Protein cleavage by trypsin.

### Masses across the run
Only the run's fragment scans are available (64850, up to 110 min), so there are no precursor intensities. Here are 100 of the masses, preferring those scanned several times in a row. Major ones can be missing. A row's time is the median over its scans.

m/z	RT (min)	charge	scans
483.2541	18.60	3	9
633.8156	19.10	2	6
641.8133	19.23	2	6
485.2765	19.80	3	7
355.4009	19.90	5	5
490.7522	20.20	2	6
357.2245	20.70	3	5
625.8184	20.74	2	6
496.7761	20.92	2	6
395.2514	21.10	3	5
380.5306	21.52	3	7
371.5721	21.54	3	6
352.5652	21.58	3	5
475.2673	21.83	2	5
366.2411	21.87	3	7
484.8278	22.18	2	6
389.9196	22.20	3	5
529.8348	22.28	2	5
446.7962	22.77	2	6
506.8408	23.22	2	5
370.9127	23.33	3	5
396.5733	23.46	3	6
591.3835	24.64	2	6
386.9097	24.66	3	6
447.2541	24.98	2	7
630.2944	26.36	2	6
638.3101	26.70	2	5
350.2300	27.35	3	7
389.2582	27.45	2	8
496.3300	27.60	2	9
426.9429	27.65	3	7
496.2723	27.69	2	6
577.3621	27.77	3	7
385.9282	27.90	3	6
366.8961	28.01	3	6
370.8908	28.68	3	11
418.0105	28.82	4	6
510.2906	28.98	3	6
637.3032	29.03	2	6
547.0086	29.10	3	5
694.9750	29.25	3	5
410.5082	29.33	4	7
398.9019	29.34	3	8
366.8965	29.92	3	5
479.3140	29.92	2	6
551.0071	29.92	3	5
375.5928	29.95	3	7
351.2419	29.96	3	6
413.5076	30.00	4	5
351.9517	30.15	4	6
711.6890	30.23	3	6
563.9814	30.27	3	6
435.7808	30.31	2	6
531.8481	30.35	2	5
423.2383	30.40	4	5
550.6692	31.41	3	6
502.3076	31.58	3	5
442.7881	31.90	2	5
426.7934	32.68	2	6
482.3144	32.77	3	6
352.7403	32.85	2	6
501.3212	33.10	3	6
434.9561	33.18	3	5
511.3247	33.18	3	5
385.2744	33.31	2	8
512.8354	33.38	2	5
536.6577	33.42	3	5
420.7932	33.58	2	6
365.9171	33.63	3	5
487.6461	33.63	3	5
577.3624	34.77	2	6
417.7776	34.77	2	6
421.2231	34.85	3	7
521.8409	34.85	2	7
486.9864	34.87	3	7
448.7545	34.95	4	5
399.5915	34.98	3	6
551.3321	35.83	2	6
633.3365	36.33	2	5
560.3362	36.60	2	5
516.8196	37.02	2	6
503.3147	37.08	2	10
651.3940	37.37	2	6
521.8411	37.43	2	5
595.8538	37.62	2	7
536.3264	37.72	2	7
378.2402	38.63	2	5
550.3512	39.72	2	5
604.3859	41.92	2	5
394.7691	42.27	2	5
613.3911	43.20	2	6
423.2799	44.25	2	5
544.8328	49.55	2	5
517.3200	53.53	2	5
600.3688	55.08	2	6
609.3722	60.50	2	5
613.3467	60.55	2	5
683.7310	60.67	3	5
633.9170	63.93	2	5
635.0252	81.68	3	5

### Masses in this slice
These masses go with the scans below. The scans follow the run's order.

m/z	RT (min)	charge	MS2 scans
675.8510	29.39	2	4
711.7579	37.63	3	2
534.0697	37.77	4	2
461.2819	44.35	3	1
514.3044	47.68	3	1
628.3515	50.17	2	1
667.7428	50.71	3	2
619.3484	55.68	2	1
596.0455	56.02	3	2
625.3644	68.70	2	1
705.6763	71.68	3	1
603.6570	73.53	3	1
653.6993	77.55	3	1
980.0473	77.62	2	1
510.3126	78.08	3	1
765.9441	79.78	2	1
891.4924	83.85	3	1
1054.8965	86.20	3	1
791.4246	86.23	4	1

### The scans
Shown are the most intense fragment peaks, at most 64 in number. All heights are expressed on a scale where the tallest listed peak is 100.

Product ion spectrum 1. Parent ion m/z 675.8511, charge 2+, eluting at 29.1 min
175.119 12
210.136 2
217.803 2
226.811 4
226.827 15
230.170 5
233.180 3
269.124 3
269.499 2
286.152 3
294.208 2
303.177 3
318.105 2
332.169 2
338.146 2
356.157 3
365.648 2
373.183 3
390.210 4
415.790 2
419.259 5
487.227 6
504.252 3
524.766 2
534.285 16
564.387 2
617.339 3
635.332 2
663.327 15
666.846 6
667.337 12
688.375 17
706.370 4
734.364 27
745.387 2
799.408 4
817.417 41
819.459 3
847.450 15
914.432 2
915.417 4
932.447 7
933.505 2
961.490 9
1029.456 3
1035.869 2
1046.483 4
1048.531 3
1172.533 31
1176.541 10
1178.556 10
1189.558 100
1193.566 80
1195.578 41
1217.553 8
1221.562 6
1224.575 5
Interpretation: (+304.21)-NDEALNSQR (almost certain)
Peaks accounted for: 817.417 = y7, 734.364 = b4, 688.375 = y6, 534.285 = b2, 847.450 = b5, 663.327 = b3, 667.337 = prec-17^2+, 175.119 = y1, 961.490 = b6, 932.447 = y8, 666.846 = prec-18^2+, 487.227 = y4-17, 419.259 = b1, 390.210 = y3, 799.408 = y7-18, 706.370 = a4, 915.417 = y8-17, 303.177 = y2, 504.252 = y4, 617.339 = y5, 286.152 = y2-17, 819.459 = a5, 373.183 = y3-17, 1048.531 = b7, 635.332 = a3, 914.432 = y8-18

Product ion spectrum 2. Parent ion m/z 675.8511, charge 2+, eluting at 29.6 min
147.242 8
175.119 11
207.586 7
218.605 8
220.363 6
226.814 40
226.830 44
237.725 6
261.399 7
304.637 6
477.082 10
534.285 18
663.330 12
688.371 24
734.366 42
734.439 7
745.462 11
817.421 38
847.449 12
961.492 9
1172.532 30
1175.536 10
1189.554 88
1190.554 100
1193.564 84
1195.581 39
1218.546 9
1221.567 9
The same precursor as scan 1 and at about the same time. Shared peaks include scan 1's b2, b3, b4, b5, b6, y1, y6 and y7.
Interpretation: (+304.21)-NDEALNSQR (almost certain)
Peaks accounted for: 734.366 = b4, 817.421 = y7, 688.371 = y6, 534.285 = b2, 847.449 = b5, 663.330 = b3, 175.119 = y1, 961.492 = b6

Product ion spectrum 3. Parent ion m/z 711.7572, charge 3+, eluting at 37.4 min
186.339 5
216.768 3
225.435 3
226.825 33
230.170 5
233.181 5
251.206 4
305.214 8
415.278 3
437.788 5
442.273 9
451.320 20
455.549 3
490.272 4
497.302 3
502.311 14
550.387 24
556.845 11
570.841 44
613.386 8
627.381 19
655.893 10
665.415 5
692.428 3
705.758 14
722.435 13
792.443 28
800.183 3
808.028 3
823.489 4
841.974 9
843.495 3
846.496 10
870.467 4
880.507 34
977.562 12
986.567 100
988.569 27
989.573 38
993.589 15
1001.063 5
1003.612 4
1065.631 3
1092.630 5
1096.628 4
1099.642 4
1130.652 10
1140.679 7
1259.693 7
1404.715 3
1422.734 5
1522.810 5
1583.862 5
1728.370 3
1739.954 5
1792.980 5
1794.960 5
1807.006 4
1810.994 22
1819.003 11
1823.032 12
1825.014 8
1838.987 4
Interpretation: (+304.21)-HK(+304.21)EHLGTGDVK(+304.21) (almost certain)
Peaks accounted for: 570.841 = b4^2+, 880.507 = y6, 792.443 = b9^2+, 550.387 = y2, 451.320 = y1, 627.381 = b5^2+, 993.589 = y7, 705.758 = prec-18^3+, 502.311 = b3^2+, 722.435 = y4, 846.496 = y10^2+, 655.893 = b6^2+, 1130.652 = y8, 442.273 = b1, 841.974 = b10^2+, 305.214 = whole tag, 1140.679 = b4, 1259.693 = y9, 437.788 = b2^2+, 1583.862 = b9, 665.415 = y3, 1003.612 = b3, 823.489 = y5, 497.302 = y7^2+

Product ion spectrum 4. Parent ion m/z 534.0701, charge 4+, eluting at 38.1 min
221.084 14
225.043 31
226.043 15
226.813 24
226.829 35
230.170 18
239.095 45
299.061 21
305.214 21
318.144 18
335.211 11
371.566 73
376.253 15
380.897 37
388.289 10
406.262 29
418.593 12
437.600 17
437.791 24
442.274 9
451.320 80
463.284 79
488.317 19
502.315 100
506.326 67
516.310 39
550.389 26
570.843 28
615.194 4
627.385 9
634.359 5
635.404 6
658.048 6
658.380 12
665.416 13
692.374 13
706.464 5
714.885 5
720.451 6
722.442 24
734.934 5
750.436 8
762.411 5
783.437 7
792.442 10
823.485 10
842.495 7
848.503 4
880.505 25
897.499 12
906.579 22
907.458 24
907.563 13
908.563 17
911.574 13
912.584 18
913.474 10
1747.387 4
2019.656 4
Same neutral mass as scan 3, at another charge. Shared peaks include scan 3's b5^2+, b9^2+, y1, y2, y3, y4, y5 and y6.
Interpretation: (+304.21)-HK(+304.21)EHLGTGDVK(+304.21) (almost certain)
Peaks accounted for: 502.315 = b3^2+, 451.320 = y1, 380.897 = b4^3+, 570.843 = b4^2+, 550.389 = y2, 880.505 = y6, 722.442 = y4, 437.791 = b2^2+, 305.214 = whole tag, 437.600 = b6^3+, 665.416 = y3, 418.593 = b5^3+, 335.211 = b3^3+, 792.442 = b9^2+, 823.485 = y5, 627.385 = b5^2+, 442.274 = b1, 783.437 = b9-18^2+, 734.934 = b8^2+

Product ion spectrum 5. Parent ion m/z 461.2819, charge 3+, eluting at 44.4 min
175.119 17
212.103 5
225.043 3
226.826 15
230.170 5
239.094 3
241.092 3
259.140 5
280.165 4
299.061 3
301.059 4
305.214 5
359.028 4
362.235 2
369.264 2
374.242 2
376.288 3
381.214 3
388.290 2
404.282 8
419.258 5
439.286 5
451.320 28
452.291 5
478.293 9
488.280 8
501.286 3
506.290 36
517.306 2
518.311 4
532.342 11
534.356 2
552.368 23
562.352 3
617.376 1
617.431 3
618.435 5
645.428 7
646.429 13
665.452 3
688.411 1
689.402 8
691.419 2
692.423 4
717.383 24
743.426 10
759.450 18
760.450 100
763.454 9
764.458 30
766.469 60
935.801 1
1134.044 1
Interpretation: (+304.21)-GGSPNLTK(+304.21) (almost certain)
Peaks accounted for: 506.290 = b3, 451.320 = y1, 717.383 = b5, 552.368 = y2, 478.293 = a3, 488.280 = b3-18, 305.214 = whole tag, 419.258 = b2, 665.452 = y3, 362.235 = b1, 534.356 = y2-18, 691.419 = prec^2+

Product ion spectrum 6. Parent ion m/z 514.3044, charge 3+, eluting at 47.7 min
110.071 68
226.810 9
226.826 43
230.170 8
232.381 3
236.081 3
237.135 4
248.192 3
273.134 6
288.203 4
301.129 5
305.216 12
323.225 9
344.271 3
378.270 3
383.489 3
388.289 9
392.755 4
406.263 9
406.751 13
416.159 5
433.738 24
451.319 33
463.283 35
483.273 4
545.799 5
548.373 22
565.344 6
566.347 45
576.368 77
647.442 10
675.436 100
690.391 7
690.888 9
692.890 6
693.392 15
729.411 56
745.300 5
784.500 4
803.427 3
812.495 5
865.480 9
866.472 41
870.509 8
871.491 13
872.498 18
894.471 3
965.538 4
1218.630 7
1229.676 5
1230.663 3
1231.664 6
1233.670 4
Interpretation: (+304.21)-TGIVHYDK(+304.21) (almost certain)
Peaks accounted for: 675.436 = b4, 576.368 = b3, 110.071 = imm H, 729.411 = y3, 566.347 = y2, 866.472 = y4, 463.283 = b2, 451.319 = y1, 433.738 = y4^2+, 548.373 = a3, 406.751 = b5^2+, 305.216 = whole tag, 647.442 = a4, 406.263 = b1, 273.134 = internal HY-28, 812.495 = b5, 416.159 = internal HYD, 301.129 = internal HY, 545.799 = b7^2+, 237.135 = internal VH, 965.538 = y5, 483.273 = y5^2+, 784.500 = a5, 378.270 = a1

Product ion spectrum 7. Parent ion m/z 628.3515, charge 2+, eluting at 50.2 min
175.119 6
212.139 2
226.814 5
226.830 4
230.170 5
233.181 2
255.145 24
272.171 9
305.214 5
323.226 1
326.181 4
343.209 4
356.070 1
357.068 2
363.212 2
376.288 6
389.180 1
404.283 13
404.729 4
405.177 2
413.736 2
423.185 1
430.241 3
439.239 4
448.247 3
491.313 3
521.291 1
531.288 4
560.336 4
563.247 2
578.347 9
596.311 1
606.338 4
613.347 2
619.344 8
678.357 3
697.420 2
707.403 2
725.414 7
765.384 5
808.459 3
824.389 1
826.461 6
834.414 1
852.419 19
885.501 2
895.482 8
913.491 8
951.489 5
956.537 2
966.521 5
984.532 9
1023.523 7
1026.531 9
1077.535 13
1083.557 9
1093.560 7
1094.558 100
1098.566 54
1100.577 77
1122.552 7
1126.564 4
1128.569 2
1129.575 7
Interpretation: (+304.21)-VSSFTSAPR (almost certain)
Peaks accounted for: 255.145 = y2-17, 852.419 = y8, 404.283 = b1, 984.532 = b7, 272.171 = y2, 578.347 = b3, 619.344 = prec-18^2+, 913.491 = b6, 895.482 = b6-18, 725.414 = b4, 826.461 = b5, 175.119 = y1, 376.288 = a1, 966.521 = b7-18, 305.214 = whole tag, 765.384 = y7, 343.209 = y3, 560.336 = b3-18, 326.181 = y3-17, 531.288 = y5, 678.357 = y6, 430.241 = y4, 491.313 = b2, 697.420 = a4, 956.537 = a7, 885.501 = a6, 707.403 = b4-18, 834.414 = y8-18, 423.185 = internal SSFT

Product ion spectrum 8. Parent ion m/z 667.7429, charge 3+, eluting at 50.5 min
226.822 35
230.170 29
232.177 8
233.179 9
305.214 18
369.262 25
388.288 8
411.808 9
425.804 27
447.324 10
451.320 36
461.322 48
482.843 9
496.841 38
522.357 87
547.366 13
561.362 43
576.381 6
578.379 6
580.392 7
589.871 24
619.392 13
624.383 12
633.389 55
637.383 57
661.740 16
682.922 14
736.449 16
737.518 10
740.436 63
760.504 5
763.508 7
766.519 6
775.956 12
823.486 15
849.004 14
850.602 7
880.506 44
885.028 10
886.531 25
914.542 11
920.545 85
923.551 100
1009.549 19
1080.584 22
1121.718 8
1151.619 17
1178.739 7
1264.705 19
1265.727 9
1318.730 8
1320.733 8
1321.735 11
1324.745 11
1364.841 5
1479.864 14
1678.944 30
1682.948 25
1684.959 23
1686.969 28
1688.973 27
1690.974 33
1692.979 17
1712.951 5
Interpretation: (+304.21)-K(+304.21)LAAEGSVDAK(+304.21) (almost certain)
Peaks accounted for: 522.357 = y2, 740.436 = b9^2+, 637.383 = y3, 633.389 = b7^2+, 461.322 = b3^2+, 880.506 = y6, 561.362 = b5^2+, 496.841 = b4^2+, 451.320 = y1, 425.804 = b2^2+, 369.262 = b1^2+, 589.871 = b6^2+, 1080.584 = y8, 1009.549 = y7, 1264.705 = y10, 305.214 = whole tag, 1151.619 = y9, 736.449 = y4, 661.740 = prec-18^3+, 823.486 = y5, 682.922 = b8^2+, 1479.864 = b9, 775.956 = b10^2+, 624.383 = b7-18^2+, 737.518 = b1, 1121.718 = b5, 850.602 = b2, 1178.739 = b6, 1364.841 = b8

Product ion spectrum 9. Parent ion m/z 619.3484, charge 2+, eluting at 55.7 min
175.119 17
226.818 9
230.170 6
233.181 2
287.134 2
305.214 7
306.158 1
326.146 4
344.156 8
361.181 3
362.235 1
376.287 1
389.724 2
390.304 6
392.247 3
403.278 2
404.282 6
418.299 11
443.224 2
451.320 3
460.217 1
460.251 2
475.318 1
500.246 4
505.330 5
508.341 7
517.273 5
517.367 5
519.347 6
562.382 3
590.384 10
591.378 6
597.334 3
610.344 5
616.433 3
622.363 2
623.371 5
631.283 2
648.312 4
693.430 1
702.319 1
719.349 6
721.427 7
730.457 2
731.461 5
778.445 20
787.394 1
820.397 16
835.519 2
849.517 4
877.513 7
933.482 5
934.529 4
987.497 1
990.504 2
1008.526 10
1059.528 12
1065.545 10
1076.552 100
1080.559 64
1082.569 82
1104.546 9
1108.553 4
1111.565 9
Interpretation: (+304.21)-LTAMGVGER (almost certain)
Peaks accounted for: 778.445 = b5, 175.119 = y1, 820.397 = y8, 418.299 = b1, 590.384 = b3, 344.156 = y3-17, 721.427 = b4, 305.214 = whole tag, 877.513 = b6, 519.347 = b2, 390.304 = a1, 719.349 = y7, 517.273 = y5, 610.344 = prec-18^2+, 648.312 = y6, 849.517 = a6, 934.529 = b7, 500.246 = y5-17, 361.181 = y3, 562.382 = a3, 443.224 = y4-17, 631.283 = y6-17, 287.134 = y2-17, 460.251 = y4, 702.319 = y7-17, 693.430 = a4

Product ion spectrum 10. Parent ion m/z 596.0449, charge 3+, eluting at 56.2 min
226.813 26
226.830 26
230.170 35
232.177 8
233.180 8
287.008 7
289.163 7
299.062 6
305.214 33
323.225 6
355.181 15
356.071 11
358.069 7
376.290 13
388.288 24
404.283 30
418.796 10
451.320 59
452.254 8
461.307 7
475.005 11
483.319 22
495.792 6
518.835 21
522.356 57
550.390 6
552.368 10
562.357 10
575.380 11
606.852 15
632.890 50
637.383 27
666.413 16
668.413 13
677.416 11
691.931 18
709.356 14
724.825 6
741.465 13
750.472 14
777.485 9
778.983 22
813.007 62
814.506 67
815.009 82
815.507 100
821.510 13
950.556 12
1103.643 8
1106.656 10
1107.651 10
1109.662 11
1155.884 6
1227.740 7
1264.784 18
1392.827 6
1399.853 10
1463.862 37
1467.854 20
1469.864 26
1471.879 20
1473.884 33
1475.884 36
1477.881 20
Interpretation: (+304.21)-VK(+304.21)EALDAK(+304.21) (almost certain)
Peaks accounted for: 451.320 = y1, 522.356 = y2, 632.890 = b6^2+, 305.214 = whole tag, 404.283 = b1, 637.383 = y3, 483.319 = b3^2+, 518.835 = b4^2+, 691.931 = y7^2+, 1264.784 = b6, 750.472 = y4, 376.290 = a1, 821.510 = y5, 668.413 = b7^2+, 950.556 = y6, 575.380 = b5^2+, 418.796 = b2^2+

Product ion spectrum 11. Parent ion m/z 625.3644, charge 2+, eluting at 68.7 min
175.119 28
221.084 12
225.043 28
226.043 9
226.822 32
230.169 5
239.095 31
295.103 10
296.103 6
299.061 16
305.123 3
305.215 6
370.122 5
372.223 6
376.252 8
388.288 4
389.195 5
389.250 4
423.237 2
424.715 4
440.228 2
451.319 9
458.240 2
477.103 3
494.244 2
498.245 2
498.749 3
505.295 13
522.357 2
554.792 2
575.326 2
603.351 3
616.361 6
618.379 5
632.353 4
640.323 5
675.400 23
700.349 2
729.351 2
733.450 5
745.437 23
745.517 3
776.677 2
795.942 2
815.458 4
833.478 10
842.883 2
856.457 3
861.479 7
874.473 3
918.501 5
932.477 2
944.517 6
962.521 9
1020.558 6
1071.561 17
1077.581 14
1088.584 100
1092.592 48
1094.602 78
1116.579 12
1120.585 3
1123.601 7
Interpretation: (+304.21)-AELGWTIR (almost certain)
Peaks accounted for: 175.119 = y1, 675.400 = b4, 745.437 = y6, 505.295 = b2, 962.521 = b6, 376.252 = b1, 861.479 = b5, 616.361 = prec-18^2+, 305.215 = whole tag, 372.223 = y3-17, 944.517 = b6-18, 618.379 = b3, 632.353 = y5, 389.250 = y3, 874.473 = y7, 458.240 = internal LGWT, 575.326 = y4

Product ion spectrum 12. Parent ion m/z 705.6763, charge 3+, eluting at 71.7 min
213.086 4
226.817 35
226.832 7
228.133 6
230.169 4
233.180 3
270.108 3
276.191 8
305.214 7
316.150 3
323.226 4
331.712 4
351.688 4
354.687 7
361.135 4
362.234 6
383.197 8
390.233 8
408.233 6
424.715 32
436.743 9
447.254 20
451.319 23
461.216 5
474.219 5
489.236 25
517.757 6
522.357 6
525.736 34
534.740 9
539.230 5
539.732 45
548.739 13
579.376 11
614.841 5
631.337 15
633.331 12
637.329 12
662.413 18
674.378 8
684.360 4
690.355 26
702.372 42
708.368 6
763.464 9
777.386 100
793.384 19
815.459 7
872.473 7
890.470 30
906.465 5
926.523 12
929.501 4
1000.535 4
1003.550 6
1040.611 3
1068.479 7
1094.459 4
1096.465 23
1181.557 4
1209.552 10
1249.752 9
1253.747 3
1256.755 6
Interpretation: unidentified

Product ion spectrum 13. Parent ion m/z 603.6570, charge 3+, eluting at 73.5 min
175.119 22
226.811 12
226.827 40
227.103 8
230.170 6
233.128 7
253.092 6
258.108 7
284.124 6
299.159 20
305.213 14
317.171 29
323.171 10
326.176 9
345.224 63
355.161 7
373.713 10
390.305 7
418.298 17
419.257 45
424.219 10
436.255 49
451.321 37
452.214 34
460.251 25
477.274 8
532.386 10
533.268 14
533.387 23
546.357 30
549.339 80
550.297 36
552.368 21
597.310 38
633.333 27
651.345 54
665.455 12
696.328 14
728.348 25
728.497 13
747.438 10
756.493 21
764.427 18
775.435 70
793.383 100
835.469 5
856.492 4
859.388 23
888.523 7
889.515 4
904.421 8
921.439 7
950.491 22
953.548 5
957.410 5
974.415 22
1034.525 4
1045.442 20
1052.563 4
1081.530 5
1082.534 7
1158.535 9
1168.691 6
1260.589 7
Interpretation: (+304.21)-MLPELQPYTQER (almost certain)
Peaks accounted for: 793.383 = y6, 549.339 = b2, 775.435 = b4, 436.255 = b1, 452.214 = y7-18^2+, 175.119 = y1, 533.268 = y4, 696.328 = y5, 305.213 = whole tag, 747.438 = a4, 904.421 = y7-17, 888.523 = b5, 921.439 = y7, 1034.525 = y8
Probably mixed in: (+304.21)-NMTLADMMHDGLR (3+, m/z 603.63): 345.224 = y3, 460.251 = y4, 550.297 = b2, 597.310 = y5, 651.345 = b3, 728.348 = y6, 764.427 = b4, 835.469 = b5, 859.388 = y7, 950.491 = b6, 974.415 = y8, 1081.530 = b7, 1158.535 = y10

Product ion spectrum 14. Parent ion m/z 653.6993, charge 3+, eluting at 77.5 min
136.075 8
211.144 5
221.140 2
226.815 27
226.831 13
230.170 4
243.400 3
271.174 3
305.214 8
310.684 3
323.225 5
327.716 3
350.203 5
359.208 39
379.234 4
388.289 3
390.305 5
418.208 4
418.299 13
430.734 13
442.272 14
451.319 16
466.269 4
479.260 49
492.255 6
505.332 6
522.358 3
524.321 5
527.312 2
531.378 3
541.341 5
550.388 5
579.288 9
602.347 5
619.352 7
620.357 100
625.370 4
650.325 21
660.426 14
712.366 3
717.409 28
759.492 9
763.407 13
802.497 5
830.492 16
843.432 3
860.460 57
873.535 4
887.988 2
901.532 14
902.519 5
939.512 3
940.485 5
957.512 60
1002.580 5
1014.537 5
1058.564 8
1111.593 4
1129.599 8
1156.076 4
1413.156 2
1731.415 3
Interpretation: (+304.21)-LSDPLATPPLASGPYR (almost certain)
Peaks accounted for: 620.357 = b3, 957.512 = y9, 860.460 = y8, 479.260 = y9^2+, 717.409 = b4, 650.325 = y6, 830.492 = b5, 901.532 = b6, 763.407 = y7, 418.299 = b1, 430.734 = y8^2+, 579.288 = y5, 1129.599 = y11, 1058.564 = y10, 305.214 = whole tag, 136.075 = imm Y, 505.332 = b2, 492.255 = y4, 390.305 = a1, 802.497 = a5, 602.347 = b3-18, 211.144 = internal PL, 940.485 = y9-17, 1002.580 = b7, 379.234 = internal PPLA, 418.208 = y3-17, 1111.593 = y11-18, 466.269 = internal PPLAS, 873.535 = a6, 843.432 = y8-17, 939.512 = y9-18

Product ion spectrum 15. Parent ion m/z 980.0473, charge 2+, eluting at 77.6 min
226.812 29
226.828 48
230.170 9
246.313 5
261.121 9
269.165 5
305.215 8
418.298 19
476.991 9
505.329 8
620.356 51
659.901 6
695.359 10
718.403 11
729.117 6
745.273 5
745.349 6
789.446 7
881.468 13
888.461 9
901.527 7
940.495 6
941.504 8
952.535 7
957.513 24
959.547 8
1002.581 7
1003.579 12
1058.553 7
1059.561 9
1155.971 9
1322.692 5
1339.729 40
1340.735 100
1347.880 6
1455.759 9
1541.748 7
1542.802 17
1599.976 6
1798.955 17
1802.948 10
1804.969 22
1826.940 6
The same neutral mass as scan 14, in a different charge state and at about the same time. Shared peaks include scan 14's b1, b2, b3, b6, b7, y9 and y10.
Interpretation: (+304.21)-LSDPLATPPLASGPYR (highly likely)
Peaks accounted for: 620.356 = b3, 1339.729 = y13, 957.513 = y9, 418.298 = b1, 305.215 = whole tag, 505.329 = b2, 1002.581 = b7, 901.527 = b6, 1058.553 = y10, 940.495 = y9-17, 1322.692 = y13-17

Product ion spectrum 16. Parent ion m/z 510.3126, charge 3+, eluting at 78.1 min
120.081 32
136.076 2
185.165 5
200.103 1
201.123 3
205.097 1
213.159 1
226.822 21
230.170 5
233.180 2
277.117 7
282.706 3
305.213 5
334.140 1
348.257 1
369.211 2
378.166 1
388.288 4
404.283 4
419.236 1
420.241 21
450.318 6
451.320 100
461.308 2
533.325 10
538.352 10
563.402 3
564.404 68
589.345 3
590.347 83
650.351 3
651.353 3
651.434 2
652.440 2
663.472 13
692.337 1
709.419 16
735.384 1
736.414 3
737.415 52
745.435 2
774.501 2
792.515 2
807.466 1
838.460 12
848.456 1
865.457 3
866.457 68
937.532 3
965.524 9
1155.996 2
Interpretation: (+304.21)-DLGFEVIK(+304.21) (almost certain)
Peaks accounted for: 451.320 = y1, 590.347 = b3, 866.457 = b5, 564.404 = y2, 737.415 = b4, 120.081 = imm F, 420.241 = b1, 709.419 = a4, 663.472 = y3, 838.460 = a5, 533.325 = b2, 965.524 = b6, 277.117 = internal FE, 305.213 = whole tag, 185.165 = internal VI-28, 282.706 = y2^2+, 937.532 = a6, 792.515 = y4, 774.501 = y4-18, 205.097 = internal GF, 334.140 = internal GFE, 213.159 = internal VI

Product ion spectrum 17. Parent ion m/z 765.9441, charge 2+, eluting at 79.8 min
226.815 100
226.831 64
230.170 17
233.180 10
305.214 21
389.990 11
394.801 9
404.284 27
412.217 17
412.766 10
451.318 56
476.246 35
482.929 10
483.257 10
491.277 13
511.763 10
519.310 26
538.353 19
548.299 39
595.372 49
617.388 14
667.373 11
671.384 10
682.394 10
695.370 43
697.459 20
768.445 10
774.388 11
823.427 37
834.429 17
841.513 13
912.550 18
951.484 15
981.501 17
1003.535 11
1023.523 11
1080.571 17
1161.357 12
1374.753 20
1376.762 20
Interpretation: (+304.21)-VDWEFVK(+304.21) (about even)
Peaks accounted for: 451.318 = y1, 404.284 = b1, 519.310 = b2, 305.214 = whole tag, 697.459 = y3, 981.501 = b5, 834.429 = b4, 1080.571 = b6

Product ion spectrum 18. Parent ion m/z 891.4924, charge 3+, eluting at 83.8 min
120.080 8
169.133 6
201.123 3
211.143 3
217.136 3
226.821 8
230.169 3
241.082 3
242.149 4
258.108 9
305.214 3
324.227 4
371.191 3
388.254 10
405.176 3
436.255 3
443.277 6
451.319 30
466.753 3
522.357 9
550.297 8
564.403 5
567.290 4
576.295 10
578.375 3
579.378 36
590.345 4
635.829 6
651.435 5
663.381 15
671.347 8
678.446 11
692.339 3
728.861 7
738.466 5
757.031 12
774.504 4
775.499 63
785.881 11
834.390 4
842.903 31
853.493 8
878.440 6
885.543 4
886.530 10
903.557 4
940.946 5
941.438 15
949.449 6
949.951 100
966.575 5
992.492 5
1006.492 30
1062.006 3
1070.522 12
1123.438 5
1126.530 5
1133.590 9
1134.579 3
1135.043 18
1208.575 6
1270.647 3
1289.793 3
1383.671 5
Interpretation: (+304.21)-LGN(+0.98)GTTTNSMTPILIDSSIK(+304.21) (highly likely)
Peaks accounted for: 451.319 = y1, 853.493 = y5, 1383.671 = b11, 564.403 = y2, 738.466 = y4, 966.575 = y6, 651.435 = y3, 590.345 = b3, 1289.793 = y9, 305.214 = whole tag

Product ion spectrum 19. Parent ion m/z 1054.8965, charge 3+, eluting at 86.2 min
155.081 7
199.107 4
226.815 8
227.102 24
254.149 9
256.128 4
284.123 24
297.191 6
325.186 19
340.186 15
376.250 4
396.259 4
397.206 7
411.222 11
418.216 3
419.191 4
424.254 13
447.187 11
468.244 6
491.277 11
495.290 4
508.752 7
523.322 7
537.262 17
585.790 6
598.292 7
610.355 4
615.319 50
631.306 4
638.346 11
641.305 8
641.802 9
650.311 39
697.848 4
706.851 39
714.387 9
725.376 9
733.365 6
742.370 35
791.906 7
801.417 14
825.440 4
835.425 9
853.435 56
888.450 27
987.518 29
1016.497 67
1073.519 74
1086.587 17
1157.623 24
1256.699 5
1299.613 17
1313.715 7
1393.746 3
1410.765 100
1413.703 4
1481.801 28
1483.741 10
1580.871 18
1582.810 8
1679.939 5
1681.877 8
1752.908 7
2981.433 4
Interpretation: (+304.21)-ADFSQYGPELAVVAPGVAVVSSVPQGTGR (almost certain)
Peaks accounted for: 1410.765 = y15, 1073.519 = b7, 1016.497 = b6, 853.435 = b5, 615.319 = y6, 987.518 = y10, 1481.801 = y16, 888.450 = y9, 1157.623 = y12, 284.123 = internal GPE, 227.102 = internal PE, 325.186 = internal VPQ, 1580.871 = y17, 1086.587 = y11, 1299.613 = b9, 340.186 = internal PEL, 801.417 = y8, 424.254 = internal PGVAV, 411.222 = internal PELA, 491.277 = b2, 638.346 = b3, 447.187 = internal YGPE, 1483.741 = b11, 835.425 = b5-18, 254.149 = internal PGV, 725.376 = b4, 714.387 = y7, 1681.877 = b13, 1582.810 = b12, 1752.908 = b14, 523.322 = internal PGVAVV, 155.081 = internal GP, 598.292 = y6-17, 1313.715 = y14, 397.206 = internal GPEL, 1679.939 = y18, 1256.699 = y13, 376.250 = b1, 199.107 = internal PE-28, 610.355 = a3, 825.440 = a5, 1393.746 = y15-17

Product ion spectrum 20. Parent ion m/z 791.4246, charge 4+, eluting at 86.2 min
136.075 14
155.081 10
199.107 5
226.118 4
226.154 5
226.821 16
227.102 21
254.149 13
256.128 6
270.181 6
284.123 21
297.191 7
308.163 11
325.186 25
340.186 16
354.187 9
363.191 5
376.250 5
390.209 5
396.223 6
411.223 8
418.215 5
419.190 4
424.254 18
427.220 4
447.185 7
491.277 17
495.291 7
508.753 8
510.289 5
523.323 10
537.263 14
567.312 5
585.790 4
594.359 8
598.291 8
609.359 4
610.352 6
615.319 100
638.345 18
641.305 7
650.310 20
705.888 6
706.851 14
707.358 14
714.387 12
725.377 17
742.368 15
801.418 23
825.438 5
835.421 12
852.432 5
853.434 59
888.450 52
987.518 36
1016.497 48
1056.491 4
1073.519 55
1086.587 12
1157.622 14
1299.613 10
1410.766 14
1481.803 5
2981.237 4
Same neutral mass as scan 19, in a different charge state and at about the same time. Recurring here: that scan's y7, y8, y9, y10, y11, y12, y15 and y16.
Interpretation: (+304.21)-ADFSQYGPELAVVAPGVAVVSSVPQGTGR (almost certain)
Peaks accounted for: 615.319 = y6, 853.434 = b5, 1073.519 = b7, 888.450 = y9, 1016.497 = b6, 987.518 = y10, 325.186 = internal VPQ, 801.418 = y8, 284.123 = internal GPE, 227.102 = internal PE, 424.254 = internal PGVAV, 638.345 = b3, 491.277 = b2, 725.377 = b4, 340.186 = internal PEL, 1410.766 = y15, 136.075 = imm Y, 1157.622 = y12, 254.149 = internal PGV, 714.387 = y7, 835.421 = b5-18, 1086.587 = y11, 308.163 = y6^2+, 1299.613 = b9, 523.323 = internal PGVAVV, 155.081 = internal GP, 411.223 = internal PELA, 598.291 = y6-17, 447.185 = internal YGPE, 705.888 = y15^2+, 610.352 = a3, 270.181 = internal AVV, 390.209 = y4, 199.107 = internal PE-28, 825.438 = a5, 510.289 = internal PELAV, 376.250 = b1, 1481.803 = y16, 226.118 = internal PQ, 609.359 = internal PELAVV, 1056.491 = b7-17

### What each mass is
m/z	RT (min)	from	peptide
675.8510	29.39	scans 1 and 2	(+304.21)-NDEALNSQR
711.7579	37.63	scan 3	(+304.21)-HK(+304.21)EHLGTGDVK(+304.21)
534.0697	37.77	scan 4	(+304.21)-HK(+304.21)EHLGTGDVK(+304.21)
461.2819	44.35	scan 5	(+304.21)-GGSPNLTK(+304.21)
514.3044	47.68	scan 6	(+304.21)-TGIVHYDK(+304.21)
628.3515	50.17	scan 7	(+304.21)-VSSFTSAPR
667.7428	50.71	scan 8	(+304.21)-K(+304.21)LAAEGSVDAK(+304.21)
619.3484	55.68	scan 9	(+304.21)-LTAMGVGER
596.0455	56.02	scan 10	(+304.21)-VK(+304.21)EALDAK(+304.21)
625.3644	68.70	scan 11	(+304.21)-AELGWTIR
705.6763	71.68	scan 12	not assigned
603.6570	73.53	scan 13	(+304.21)-MLPELQPYTQER
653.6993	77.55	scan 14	(+304.21)-LSDPLATPPLASGPYR
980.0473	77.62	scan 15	(+304.21)-LSDPLATPPLASGPYR
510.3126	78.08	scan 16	(+304.21)-DLGFEVIK(+304.21)
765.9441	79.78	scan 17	(+304.21)-VDWEFVK(+304.21) (only a guess)
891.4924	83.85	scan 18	(+304.21)-LGN(+0.98)GTTTNSMTPILIDSSIK(+304.21)
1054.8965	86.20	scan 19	(+304.21)-ADFSQYGPELAVVAPGVAVVSSVPQGTGR
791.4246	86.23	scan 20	(+304.21)-ADFSQYGPELAVVAPGVAVVSSVPQGTGR